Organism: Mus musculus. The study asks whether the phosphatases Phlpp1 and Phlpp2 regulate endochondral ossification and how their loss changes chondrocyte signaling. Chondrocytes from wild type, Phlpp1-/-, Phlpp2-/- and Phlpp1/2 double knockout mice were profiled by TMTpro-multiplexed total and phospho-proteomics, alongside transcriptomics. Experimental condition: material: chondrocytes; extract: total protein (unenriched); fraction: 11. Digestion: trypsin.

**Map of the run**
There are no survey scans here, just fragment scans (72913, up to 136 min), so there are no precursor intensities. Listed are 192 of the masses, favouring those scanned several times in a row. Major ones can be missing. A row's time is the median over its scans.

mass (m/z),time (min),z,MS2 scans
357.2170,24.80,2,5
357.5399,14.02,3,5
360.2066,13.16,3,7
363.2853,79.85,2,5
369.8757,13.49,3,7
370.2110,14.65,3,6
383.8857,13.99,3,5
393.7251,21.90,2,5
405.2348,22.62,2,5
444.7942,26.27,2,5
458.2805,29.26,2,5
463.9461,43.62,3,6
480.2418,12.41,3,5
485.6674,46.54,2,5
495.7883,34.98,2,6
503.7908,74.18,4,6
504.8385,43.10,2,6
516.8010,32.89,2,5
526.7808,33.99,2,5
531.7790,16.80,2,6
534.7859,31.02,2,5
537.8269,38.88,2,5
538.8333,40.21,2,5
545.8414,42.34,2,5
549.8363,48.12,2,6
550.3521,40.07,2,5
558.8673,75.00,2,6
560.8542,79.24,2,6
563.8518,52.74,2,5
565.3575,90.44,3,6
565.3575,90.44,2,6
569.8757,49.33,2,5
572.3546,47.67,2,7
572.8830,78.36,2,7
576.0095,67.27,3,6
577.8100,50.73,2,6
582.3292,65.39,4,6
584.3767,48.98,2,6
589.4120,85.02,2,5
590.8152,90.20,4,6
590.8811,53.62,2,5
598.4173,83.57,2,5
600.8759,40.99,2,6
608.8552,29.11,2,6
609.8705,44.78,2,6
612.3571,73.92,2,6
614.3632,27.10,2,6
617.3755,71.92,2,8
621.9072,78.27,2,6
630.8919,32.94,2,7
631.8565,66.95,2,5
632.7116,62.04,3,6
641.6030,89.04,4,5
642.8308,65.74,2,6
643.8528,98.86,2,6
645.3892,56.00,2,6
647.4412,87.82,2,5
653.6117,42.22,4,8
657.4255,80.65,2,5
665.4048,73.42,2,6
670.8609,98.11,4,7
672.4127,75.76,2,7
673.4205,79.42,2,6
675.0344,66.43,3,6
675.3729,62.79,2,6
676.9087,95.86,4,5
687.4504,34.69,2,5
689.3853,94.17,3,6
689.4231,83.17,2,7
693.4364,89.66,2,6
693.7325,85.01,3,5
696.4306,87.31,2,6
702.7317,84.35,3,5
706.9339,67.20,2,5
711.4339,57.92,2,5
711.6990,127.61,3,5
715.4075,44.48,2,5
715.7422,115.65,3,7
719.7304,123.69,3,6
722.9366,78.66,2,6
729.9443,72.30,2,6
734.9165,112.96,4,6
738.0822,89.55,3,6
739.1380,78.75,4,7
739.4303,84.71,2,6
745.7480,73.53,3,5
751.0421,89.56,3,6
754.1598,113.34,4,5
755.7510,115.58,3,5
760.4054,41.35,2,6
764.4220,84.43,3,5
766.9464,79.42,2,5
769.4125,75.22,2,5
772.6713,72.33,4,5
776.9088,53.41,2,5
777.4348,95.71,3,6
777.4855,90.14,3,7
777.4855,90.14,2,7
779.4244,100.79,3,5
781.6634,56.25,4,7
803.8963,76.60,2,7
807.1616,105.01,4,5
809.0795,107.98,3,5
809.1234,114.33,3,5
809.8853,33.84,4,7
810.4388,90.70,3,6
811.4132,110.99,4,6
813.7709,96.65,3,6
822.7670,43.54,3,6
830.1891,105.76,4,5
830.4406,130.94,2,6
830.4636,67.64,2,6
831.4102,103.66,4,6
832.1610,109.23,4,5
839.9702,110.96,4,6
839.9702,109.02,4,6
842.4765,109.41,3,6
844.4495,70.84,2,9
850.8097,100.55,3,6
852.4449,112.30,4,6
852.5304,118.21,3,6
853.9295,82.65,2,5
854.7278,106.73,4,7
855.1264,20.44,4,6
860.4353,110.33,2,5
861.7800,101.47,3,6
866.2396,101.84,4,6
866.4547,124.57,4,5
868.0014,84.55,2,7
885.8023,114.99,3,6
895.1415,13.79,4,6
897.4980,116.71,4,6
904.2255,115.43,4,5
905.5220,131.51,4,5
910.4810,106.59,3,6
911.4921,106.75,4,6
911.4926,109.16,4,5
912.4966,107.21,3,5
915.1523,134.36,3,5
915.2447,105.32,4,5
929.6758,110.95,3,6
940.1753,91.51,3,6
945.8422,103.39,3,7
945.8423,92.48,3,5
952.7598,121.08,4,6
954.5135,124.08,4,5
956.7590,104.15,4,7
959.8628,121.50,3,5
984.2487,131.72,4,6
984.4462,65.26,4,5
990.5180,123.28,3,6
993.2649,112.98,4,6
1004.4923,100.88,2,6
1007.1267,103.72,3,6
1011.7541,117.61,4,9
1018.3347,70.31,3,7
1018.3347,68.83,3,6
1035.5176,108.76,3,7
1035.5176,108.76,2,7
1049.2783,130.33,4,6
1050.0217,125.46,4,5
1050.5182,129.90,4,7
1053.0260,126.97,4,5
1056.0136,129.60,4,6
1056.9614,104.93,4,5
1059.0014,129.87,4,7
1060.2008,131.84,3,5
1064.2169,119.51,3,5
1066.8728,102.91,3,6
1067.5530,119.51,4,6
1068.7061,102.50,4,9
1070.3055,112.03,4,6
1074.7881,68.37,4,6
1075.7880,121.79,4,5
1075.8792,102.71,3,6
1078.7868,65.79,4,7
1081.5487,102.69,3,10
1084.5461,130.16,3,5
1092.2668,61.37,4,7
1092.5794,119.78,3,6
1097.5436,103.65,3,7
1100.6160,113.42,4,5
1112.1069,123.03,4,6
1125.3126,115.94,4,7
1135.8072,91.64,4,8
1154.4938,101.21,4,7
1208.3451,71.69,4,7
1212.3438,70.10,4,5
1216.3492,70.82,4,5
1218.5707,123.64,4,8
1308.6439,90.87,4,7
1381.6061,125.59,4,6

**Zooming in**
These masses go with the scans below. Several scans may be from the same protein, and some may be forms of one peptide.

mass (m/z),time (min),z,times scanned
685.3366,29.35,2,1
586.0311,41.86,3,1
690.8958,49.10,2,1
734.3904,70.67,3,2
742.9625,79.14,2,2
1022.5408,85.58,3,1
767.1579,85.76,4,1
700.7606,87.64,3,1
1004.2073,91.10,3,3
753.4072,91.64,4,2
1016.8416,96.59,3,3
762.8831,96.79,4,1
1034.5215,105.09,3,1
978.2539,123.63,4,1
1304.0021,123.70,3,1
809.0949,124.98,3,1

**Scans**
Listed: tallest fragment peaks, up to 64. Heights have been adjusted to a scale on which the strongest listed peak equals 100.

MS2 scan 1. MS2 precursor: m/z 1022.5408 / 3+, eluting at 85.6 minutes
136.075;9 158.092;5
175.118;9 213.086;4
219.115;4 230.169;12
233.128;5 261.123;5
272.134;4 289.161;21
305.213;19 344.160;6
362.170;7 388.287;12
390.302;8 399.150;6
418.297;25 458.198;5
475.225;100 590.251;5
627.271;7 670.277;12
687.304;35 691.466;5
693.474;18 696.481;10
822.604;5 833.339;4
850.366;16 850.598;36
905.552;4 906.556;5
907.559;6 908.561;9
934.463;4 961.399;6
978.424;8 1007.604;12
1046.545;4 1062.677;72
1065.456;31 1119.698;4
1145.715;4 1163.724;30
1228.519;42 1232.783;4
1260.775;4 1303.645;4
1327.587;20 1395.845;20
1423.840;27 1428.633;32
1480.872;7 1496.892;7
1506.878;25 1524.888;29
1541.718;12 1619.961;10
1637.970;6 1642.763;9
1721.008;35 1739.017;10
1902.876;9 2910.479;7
Labelled peaks: y1 (175.118), y3 (289.161), y5 (475.225), y6 (590.251), y7 (687.304), y7^2 (344.160), y8 (850.366), y9 (978.424), y10 (1065.456), y11 (1228.519), y12 (1327.587), y13 (1428.633), y14 (1541.718), y15 (1642.763), y17 (1902.876), b1 (418.297), b2 (850.598), b4 (1062.677), b5 (1163.724), b6 (1260.775), b7 (1423.840), b8 (1524.888), b9 (1637.970), b10 (1739.017), y1-NH3 (158.092), y3-NH3 (272.134), y5-NH3 (458.198), y7-NH3 (670.277), y8-NH3 (833.339), y9-NH3 (961.399), b5-H2O (1145.715), b8-H2O (1506.878), b9-H2O (1619.961), b10-H2O (1721.008), a1 (390.302), a2 (822.604), a6 (1232.783), a7 (1395.845), a8 (1496.892), internal PD (213.086), internal PY-CO (233.128), internal PY (261.123), internal TPY (362.170), internal PDGE (399.150), immonium Y (136.075), tag ion (305.213)
Best match: (+304.21)-LK(+304.21)PDTPYTITVYSQYPDGEGGR, firm, 99%

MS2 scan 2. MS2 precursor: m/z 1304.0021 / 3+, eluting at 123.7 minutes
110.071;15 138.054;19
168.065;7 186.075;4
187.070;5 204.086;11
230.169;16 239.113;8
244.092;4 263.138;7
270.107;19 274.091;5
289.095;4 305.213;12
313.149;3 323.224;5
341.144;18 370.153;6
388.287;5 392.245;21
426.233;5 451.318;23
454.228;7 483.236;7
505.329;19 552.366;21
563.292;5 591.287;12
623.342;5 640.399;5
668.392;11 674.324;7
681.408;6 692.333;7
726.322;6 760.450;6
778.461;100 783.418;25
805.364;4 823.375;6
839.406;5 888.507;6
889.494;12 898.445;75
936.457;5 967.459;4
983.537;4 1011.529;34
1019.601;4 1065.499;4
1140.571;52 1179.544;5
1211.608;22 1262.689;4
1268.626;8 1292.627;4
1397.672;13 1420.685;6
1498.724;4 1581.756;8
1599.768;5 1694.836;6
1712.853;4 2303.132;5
Labelled peaks: y1 (451.318), y2 (552.366), y3 (681.408), y4 (778.461), y6 (1019.601), y8 (1262.689), b1 (392.245), b2 (505.329), b3 (668.392), b4 (783.418), b5 (898.445), b6 (1011.529), b7 (1140.571), b8 (1211.608), b9 (1268.626), b10 (1397.672), b11 (1498.724), b12 (1599.768), b13 (1712.853), b19 (2303.132), y4-H2O (760.450), y5-H2O (888.507), y5-NH3 (889.494), b12-H2O (1581.756), b13-H2O (1694.836), a3 (640.399), a6 (983.537), internal GE (187.070), internal HT (239.113), internal EN (244.092), internal PGD (270.107), internal PGDA (341.144), internal HTM (370.153), internal PGDAI (454.228), internal IHTM (483.236), internal PGDAIH (591.287), immonium H (110.071), tag ion (305.213)
Best match: (+304.21)-SLYDDIEAGETTLPGDAIHTMIENLQPETK(+304.21), firm, 99%

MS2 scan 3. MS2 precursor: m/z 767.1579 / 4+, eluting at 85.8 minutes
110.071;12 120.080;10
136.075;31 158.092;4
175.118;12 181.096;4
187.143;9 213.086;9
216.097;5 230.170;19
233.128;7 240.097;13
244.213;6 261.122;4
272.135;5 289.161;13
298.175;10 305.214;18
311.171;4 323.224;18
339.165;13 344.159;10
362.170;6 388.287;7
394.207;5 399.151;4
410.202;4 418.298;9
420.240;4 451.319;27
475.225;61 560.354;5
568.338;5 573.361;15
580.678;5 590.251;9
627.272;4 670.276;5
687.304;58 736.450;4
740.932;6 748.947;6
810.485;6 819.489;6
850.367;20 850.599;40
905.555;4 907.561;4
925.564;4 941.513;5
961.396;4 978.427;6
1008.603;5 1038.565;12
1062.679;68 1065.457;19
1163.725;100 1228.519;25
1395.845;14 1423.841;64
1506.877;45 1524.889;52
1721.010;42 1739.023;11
The same neutral mass as scan 1, at another charge and at about the same time. Recurring here: that scan's y5, y6, y7, y7^2, y8, y9, y10 and y11.
Labelled peaks: y1 (175.118), y3 (289.161), y5 (475.225), y6 (590.251), y7 (687.304), y7^2 (344.159), y8 (850.367), y9 (978.427), y10 (1065.457), y11 (1228.519), b1 (418.298), b2 (850.599), b4 (1062.679), b5 (1163.725), b7 (1423.841), b8 (1524.889), b9^2 (819.489), b10 (1739.023), y1-NH3 (158.092), y3-NH3 (272.135), y7-NH3 (670.276), y9-NH3 (961.396), b5-H2O^2 (573.361), b8-H2O (1506.877), b9-H2O^2 (810.485), b10-H2O (1721.010), a7 (1395.845), internal PD (213.086), internal SQ (216.097), internal PY-CO (233.128), internal PY (261.122), internal TPY (362.170), internal PDGE (399.151), immonium Y (136.075), tag ion (305.214)
Best match: (+304.21)-LK(+304.21)PDTPYTITVYSQYPDGEGGR, firm, 99%

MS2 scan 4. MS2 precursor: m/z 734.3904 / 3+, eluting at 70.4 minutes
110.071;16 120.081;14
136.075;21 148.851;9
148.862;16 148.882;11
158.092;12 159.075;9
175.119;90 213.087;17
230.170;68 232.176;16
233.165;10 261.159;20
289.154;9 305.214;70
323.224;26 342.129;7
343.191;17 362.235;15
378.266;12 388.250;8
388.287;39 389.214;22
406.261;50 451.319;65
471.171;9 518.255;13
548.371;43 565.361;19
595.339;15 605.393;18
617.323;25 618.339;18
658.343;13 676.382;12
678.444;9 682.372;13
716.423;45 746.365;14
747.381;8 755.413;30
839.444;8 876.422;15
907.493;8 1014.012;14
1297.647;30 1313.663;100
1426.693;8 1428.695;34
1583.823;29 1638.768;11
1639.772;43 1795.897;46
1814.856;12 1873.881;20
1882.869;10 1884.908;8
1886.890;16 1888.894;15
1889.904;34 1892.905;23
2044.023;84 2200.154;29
Labelled peaks: y1 (175.119), y3 (389.214), y4 (518.255), y5 (617.323), y6 (746.365), y10 (1583.823), y12 (1795.897), b1 (406.261), b3 (618.339), b4 (747.381), b5 (876.422), y1-NH3 (158.092), a1 (378.266), internal PDE (342.129), internal PDEE (471.171), immonium F (120.081), tag ion (305.214)
Best match: (+304.21)-TPDEEFK(+304.21)EVEVDR, firm, 99%

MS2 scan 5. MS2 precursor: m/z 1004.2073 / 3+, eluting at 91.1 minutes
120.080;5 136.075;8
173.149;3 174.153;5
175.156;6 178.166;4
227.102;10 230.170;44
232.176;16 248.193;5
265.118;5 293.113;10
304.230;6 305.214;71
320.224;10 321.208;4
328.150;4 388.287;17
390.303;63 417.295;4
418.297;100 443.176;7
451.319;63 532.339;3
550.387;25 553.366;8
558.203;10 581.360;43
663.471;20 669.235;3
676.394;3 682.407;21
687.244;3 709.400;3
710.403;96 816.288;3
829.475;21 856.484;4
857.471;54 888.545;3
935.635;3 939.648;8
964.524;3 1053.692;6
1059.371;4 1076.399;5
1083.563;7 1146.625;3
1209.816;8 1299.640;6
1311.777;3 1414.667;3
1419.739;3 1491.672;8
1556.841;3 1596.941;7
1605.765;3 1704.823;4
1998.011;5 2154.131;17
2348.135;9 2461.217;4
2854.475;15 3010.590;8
Labelled peaks: y1 (451.319), y2 (550.387), y3 (663.471), y5 (1209.816), y8 (1596.941), y9^2 (856.484), y11^2 (964.524), y13 (2154.131), b1 (418.297), b2 (581.360), b3 (710.403), b4 (857.471), b6 (1083.563), b8 (1299.640), b9 (1414.667), b14 (2348.135), b15 (2461.217), a1 (390.303), a2 (553.366), a3 (682.407), a4 (829.475), p (3010.590), internal PE (227.102), internal YE-CO (265.118), internal YE (293.113), internal PET (328.150), internal PETD (443.176), internal PETDD (558.203), internal ENK(+304.21) (676.394), internal PETDDE (687.244), immonium F (120.080), immonium Y (136.075), tag ion (305.214)
Best match: (+304.21)-IYEFPETDDEEENK(+304.21)LVK(+304.21), firm, 99%

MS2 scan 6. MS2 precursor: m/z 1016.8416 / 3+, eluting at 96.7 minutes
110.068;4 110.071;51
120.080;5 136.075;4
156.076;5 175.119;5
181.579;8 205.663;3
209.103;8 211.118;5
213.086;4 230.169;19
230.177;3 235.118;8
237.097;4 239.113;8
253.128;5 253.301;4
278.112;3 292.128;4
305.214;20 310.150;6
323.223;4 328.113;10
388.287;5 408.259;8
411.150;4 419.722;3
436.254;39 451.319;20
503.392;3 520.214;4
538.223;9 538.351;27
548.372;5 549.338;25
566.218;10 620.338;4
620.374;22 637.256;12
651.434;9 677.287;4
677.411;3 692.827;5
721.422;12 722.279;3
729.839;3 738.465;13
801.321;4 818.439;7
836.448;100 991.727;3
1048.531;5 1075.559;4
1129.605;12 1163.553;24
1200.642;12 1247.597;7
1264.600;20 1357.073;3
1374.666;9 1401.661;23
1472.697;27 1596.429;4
Labelled peaks: y1 (451.319), y2 (538.351), y3 (651.434), y4 (738.465), y7 (1129.605), y8 (1200.642), b1 (436.254), b2 (549.338), b3 (620.374), b4 (721.422), b5 (836.448), b7 (1048.531), b8 (1163.553), b9 (1264.600), b10 (1401.661), b11 (1472.697), b5-H2O (818.439), a1 (408.259), internal HA (209.103), internal TH-CO (211.118), internal DP (213.086), internal TH (239.113), internal YN (278.112), internal THA (310.150), internal DPD (328.113), internal PDDTH (566.218), internal PDDTHA (637.256), immonium H (110.071), immonium F (120.080), immonium Y (136.075), tag ion (305.214)
Best match: (+304.21)-MIATDPDDTHAYNVADFESLSK(+304.21), firm, 99%

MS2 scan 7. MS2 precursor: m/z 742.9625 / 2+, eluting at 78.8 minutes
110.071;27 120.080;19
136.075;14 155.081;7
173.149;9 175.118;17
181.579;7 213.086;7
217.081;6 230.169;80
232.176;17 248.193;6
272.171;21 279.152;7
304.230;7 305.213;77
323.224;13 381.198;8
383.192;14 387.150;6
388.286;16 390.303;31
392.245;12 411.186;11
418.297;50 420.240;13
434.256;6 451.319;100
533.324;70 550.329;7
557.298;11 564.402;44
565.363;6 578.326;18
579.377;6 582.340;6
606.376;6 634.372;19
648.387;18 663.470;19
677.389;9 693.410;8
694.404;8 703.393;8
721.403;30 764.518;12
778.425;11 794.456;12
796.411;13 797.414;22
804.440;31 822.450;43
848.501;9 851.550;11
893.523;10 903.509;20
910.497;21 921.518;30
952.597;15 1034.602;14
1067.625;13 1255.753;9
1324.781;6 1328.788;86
Labelled peaks: y1 (451.319), y2 (564.402), y3 (663.470), y4 (764.518), y5 (851.550), y6 (952.597), y7 (1067.625), b1 (418.297), b2 (533.324), b3 (634.372), b4 (721.403), b5 (822.450), b6 (921.518), b7 (1034.602), b4-H2O (703.393), b5-H2O (804.440), b6-H2O (903.509), a1 (390.303), a3 (606.376), a4 (693.410), a5 (794.456), a6 (893.523), internal DT (217.081), tag ion (305.213)
Best match: (+304.21)-LDTSTVLK(+304.21), firm, 99%

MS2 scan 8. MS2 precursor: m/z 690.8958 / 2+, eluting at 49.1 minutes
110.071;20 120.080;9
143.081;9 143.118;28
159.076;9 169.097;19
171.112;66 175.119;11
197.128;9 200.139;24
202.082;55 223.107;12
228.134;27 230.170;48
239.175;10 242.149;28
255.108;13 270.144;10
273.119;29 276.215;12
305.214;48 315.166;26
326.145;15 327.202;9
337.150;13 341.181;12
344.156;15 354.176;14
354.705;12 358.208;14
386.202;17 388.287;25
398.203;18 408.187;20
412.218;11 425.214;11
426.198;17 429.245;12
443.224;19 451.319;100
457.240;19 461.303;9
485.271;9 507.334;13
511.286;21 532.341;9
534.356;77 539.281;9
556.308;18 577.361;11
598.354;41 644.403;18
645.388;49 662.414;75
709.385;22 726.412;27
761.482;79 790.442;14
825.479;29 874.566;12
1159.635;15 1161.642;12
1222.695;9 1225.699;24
Labelled peaks: y1 (451.319), y2 (598.354), y3 (726.412), y4 (825.479), b2 (171.112), b3 (242.149), b5 (443.224), b6 (556.308), y2-CH4SO (534.356), y3-CH4SO (662.414), y3-NH3 (709.385), y4-CH4SO (761.482), y5-CH4SO (874.566), b5-H2O (425.214), b5-NH3 (426.198), b6-NH3 (539.281), a2 (143.118), internal ASN-H2O (255.108), internal ASN (273.119), internal SNI (315.166), internal NIV (327.202), internal AASN (344.156), internal ASNI (386.202), tag ion (305.214)
Best match: VAASNIVQM(+15.99)K(+304.21), firm, 99%

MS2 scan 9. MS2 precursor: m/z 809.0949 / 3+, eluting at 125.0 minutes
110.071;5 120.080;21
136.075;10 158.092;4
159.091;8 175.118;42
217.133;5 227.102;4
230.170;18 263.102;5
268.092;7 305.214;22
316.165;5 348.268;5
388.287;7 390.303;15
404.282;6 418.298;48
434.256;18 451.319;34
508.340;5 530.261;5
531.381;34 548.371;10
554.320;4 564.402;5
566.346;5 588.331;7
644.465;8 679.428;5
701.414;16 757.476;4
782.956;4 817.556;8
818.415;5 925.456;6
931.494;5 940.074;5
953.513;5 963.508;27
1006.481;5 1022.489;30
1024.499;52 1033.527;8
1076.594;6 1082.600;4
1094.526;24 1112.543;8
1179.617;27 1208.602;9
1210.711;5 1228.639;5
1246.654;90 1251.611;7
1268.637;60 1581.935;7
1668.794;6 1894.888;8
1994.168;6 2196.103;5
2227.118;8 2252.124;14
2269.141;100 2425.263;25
Labelled peaks: y1 (175.118), y6 (818.415), y7 (931.494), y10 (1246.654), y14 (1668.794), y16 (1894.888), b1 (418.298), b2 (531.381), b4 (757.476), b8 (1179.617), y1-NH3 (158.092), y10-H2O (1228.639), a1 (390.303), p (2425.263), internal PFA (316.165), immonium F (120.080), immonium W (159.091), tag ion (305.214)
Best match: (+304.21)-LLPETPSDPFAIWQITDR, carrying a sodium ion in place of a proton (+21.982 Da) at an undetermined site, tentative, 40%

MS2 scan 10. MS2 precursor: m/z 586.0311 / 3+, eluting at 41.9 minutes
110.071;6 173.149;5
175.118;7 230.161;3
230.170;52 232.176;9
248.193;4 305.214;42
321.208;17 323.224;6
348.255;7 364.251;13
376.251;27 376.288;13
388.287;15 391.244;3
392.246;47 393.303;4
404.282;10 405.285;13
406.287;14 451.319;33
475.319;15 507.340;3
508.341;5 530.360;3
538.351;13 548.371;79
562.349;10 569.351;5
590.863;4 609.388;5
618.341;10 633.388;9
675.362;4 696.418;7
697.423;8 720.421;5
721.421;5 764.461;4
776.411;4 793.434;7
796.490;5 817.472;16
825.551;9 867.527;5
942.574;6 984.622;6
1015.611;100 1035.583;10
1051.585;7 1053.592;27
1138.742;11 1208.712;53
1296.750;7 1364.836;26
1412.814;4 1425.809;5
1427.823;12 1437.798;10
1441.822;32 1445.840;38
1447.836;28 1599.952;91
Labelled peaks: y1 (451.319), y2 (548.371), y5 (1138.742), y7 (1364.836), b1 (392.246), b3 (618.341), b4 (675.362), b5 (776.411), b6 (1208.712), y2-H2O (530.360), a1 (364.251), internal EGTK(+304.21) (720.421), internal PEGTK(+304.21) (817.472), tag ion (305.214)
Best match: (+304.21)-SPEGTK(+304.21)PK(+304.21), firm, 99%

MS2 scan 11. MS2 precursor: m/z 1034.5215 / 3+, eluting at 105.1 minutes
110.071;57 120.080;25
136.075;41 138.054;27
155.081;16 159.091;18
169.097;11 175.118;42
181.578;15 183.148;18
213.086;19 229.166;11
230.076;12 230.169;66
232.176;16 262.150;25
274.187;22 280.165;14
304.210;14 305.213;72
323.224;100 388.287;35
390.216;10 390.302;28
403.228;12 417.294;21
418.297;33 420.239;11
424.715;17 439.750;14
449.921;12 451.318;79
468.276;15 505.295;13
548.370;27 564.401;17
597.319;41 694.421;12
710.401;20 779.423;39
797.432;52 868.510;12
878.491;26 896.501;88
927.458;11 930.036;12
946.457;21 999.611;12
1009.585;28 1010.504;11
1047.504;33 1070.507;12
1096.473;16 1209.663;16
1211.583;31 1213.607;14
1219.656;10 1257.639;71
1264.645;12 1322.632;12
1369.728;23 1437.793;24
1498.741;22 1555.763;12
Labelled peaks: y1 (175.118), y2 (274.187), y3 (403.228), y9 (946.457), y10 (1047.504), y12 (1257.639), y15 (1498.741), y16 (1555.763), b1 (468.276), b2 (597.319), b3 (710.401), b4 (797.432), b5 (896.501), b6 (1009.585), b8 (1209.663), b4-H2O (779.423), b5-H2O (878.491), a5 (868.510), immonium Y (136.075), tag ion (305.213)
Best match: (+304.21)-YEISVIAEYSSGPGSPLTGNAATEEVR, firm, 99%

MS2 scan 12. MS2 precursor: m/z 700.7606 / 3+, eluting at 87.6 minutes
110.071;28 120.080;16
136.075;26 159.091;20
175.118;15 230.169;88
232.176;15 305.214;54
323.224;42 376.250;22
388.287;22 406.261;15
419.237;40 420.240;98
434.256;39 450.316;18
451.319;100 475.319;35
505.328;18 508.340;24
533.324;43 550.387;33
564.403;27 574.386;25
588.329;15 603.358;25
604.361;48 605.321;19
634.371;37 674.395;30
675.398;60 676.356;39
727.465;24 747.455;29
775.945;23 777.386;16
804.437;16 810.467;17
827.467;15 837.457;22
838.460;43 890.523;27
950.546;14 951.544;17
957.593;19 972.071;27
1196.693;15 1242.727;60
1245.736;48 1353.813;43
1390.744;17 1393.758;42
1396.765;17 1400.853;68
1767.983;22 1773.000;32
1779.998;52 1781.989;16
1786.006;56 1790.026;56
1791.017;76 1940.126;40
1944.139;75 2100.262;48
Labelled peaks: y1 (451.319), y2 (550.387), y5 (890.523), y9 (1353.813), b1 (434.256), b2 (533.324), b3 (634.371), b4 (747.455), b6 (957.593), b11^2 (775.945), a1 (406.261), a2 (505.328), p (2100.262), tag ion (305.214)
Best match: (+304.21)-EVTLPLPRPQDVK(+304.21), firm, 99%
Probably mixed in: (+304.21)-DIAAYIK(+304.21) (2+, m/z 701.43): y2 (564.403), b3 (604.361), b4 (675.398), y3 (727.465), b5 (838.460), b6 (951.544)

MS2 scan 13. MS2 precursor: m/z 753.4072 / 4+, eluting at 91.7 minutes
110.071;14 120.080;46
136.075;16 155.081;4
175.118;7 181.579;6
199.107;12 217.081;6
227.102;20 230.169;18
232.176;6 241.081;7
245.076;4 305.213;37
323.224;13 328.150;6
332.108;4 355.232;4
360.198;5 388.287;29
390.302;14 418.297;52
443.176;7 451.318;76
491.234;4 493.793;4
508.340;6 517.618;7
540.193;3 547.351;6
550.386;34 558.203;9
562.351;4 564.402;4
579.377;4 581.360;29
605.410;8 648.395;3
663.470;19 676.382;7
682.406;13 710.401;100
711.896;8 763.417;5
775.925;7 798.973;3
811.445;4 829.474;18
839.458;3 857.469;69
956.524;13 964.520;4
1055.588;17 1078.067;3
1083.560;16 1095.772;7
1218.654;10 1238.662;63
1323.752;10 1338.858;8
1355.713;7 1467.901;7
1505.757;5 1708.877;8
The same neutral mass as scan 5, at another charge. The peaks in common include that scan's b2, b3, b4, b6, y1, y2, y3 and y11^2.
Labelled peaks: y1 (451.318), y2 (550.386), y3 (663.470), y4 (1095.772), y5^2 (605.410), y6 (1338.858), y7 (1467.901), y8^2 (798.973), y11^2 (964.520), b1 (418.297), b2 (581.360), b3 (710.401), b4 (857.469), b6 (1083.560), b4-H2O (839.458), a1 (390.302), a3 (682.406), a4 (829.474), internal PE-CO (199.107), internal TD (217.081), internal PE (227.102), internal DE (245.076), internal PET (328.150), internal TDD (332.108), internal PETD (443.176), internal NK(+304.21) (547.351), internal PETDD (558.203), immonium F (120.080), immonium Y (136.075), tag ion (305.213)
Best match: (+304.21)-IYEFPETDDEEENK(+304.21)LVK(+304.21), firm, 99%

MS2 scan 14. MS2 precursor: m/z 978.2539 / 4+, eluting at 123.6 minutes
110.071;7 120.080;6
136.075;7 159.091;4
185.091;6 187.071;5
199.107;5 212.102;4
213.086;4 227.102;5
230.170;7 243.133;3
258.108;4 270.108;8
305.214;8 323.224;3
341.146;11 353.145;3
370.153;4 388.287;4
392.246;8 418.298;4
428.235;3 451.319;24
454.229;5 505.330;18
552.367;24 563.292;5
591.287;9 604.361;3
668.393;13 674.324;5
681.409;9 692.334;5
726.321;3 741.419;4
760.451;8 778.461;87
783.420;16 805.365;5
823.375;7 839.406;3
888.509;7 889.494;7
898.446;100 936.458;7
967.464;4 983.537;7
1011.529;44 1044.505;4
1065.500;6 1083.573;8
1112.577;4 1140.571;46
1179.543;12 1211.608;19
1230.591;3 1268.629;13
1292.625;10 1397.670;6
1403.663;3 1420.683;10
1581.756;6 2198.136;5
The same neutral mass as scan 2, in a different charge state and at about the same time. Shared peaks include that scan's b7, b8, b9, b10, y1, y2, y3 and y4.
Labelled peaks: y1 (451.319), y2 (552.367), y3 (681.409), y4 (778.461), y17 (2198.136), b1 (392.246), b2 (505.330), b3 (668.393), b4 (783.420), b5 (898.446), b6 (1011.529), b7 (1140.571), b8 (1211.608), b9 (1268.629), b10 (1397.670), y4-H2O (760.451), y5-H2O (888.509), y5-NH3 (889.494), b12-H2O (1581.756), a6 (983.537), a7 (1112.577), internal GE (187.071), internal PE-CO (199.107), internal PE (227.102), internal IE (243.133), internal EAG (258.108), internal PGD (270.108), internal PGDA (341.146), internal HTM (370.153), internal PGDAI (454.229), internal PGDAIH (591.287), immonium H (110.071), immonium Y (136.075), tag ion (305.214)
Best match: (+304.21)-SLYDDIEAGETTLPGDAIHTMIENLQPETK(+304.21), firm, 99%

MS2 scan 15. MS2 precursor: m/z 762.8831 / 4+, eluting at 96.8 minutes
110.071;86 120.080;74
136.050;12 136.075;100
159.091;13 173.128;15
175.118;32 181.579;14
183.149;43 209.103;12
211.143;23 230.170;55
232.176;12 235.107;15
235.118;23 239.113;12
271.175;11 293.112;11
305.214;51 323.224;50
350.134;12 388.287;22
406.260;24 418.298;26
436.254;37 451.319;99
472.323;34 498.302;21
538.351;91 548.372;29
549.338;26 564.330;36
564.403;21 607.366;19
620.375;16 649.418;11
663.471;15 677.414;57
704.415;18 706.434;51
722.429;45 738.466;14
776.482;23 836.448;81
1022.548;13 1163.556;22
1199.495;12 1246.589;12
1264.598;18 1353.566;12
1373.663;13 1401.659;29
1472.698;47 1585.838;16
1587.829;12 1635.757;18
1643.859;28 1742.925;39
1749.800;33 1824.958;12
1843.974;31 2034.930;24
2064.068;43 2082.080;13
The same neutral mass as scan 6, in a different charge state and at about the same time. Shared peaks include that scan's b5, b8, b9, b10, b11, y1, y2 and y4.
Labelled peaks: y1 (451.319), y2 (538.351), y4 (738.466), b1 (436.254), b2 (549.338), b3 (620.375), b5 (836.448), b8 (1163.556), b9 (1264.598), b10 (1401.659), b11 (1472.698), b12 (1635.757), b13 (1749.800), b16 (2034.930), b9-H2O (1246.589), a10 (1373.663), internal HA (209.103), internal AY (235.107), internal TH (239.113), immonium H (110.071), immonium F (120.080), immonium Y (136.075), tag ion (305.214)
Best match: (+304.21)-MIATDPDDTHAYNVADFESLSK(+304.21), firm, 99%

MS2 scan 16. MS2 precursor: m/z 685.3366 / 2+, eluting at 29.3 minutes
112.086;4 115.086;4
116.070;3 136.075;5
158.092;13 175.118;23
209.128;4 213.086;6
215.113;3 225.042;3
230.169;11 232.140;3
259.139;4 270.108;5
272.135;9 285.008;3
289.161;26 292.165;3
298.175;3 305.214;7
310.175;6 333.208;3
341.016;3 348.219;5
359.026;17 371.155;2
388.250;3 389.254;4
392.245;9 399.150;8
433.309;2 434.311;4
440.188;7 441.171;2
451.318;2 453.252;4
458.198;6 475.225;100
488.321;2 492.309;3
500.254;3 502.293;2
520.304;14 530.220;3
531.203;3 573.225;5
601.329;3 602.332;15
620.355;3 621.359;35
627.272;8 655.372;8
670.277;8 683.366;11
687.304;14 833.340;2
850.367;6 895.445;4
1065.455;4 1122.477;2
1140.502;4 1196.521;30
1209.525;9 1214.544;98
Relative to scan 1, this peptide measures about 1695.94 Da lighter. Shared peaks include scan 1's y1, y3, y5, y7 and y8.
Labelled peaks: y1 (175.118), y2 (232.140), y3 (289.161), y5 (475.225), y7 (687.304), y8 (850.367), b1 (392.245), b2 (520.304), b3 (683.366), b5 (895.445), y1-NH3 (158.092), y2-NH3 (215.113), y3-NH3 (272.135), y5-NH3 (458.198), y6-NH3 (573.225), y7-NH3 (670.277), y8-NH3 (833.340), b2-H2O (502.293), a2 (492.309), a3 (655.372), internal PD (213.086), internal PDG (270.108), internal PDGE (399.150), immonium R-NH3 (112.086), immonium Y (136.075), tag ion (305.214)
Best match: (+304.21)-SQYPDGEGGR, firm, 99%

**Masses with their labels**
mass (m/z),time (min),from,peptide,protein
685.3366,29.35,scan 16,(+304.21)-SQYPDGEGGR,Col12a1
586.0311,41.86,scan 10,(+304.21)-SPEGTK(+304.21)PK(+304.21),Col12a1
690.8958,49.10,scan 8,VAASNIVQM(+15.99)K(+304.21),Psmb2
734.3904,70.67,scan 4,(+304.21)-TPDEEFK(+304.21)EVEVDR,Col12a1
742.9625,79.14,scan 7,(+304.21)-LDTSTVLK(+304.21),Col12a1
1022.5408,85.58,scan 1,(+304.21)-LK(+304.21)PDTPYTITVYSQYPDGEGGR,Col12a1
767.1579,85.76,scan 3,(+304.21)-LK(+304.21)PDTPYTITVYSQYPDGEGGR,Col12a1
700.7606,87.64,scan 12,(+304.21)-EVTLPLPRPQDVK(+304.21),Col12a1
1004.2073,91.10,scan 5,(+304.21)-IYEFPETDDEEENK(+304.21)LVK(+304.21),Septin7
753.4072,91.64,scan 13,(+304.21)-IYEFPETDDEEENK(+304.21)LVK(+304.21),Septin7
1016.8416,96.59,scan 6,(+304.21)-MIATDPDDTHAYNVADFESLSK(+304.21),Col12a1
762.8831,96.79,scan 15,(+304.21)-MIATDPDDTHAYNVADFESLSK(+304.21),Col12a1
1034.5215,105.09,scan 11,(+304.21)-YEISVIAEYSSGPGSPLTGNAATEEVR,Col12a1
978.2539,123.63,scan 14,(+304.21)-SLYDDIEAGETTLPGDAIHTMIENLQPETK(+304.21),Col12a1
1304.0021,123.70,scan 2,(+304.21)-SLYDDIEAGETTLPGDAIHTMIENLQPETK(+304.21),Col12a1
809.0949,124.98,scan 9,(+304.21)-LLPETPSDPFAIWQITDR with a sodium ion in place of a proton (+21.982 Da); the site is not settled (only a guess),"Col12a1, if the peptide is right"

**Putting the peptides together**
- Scans 1, 2, 3, 4, 6, 7, 10, 11, 12, 14, 15 and 16: 9 peptides of Collagen alpha-1(XII) chain (Col12a1, Q60847). These scans cover residues 788-814, 941-970, 1345-1366, 1435-1442, 1512-1519, 1561-1573, 1602-1614 and 1815-1836 of its 3120 residues. Scan 9 may belong here too.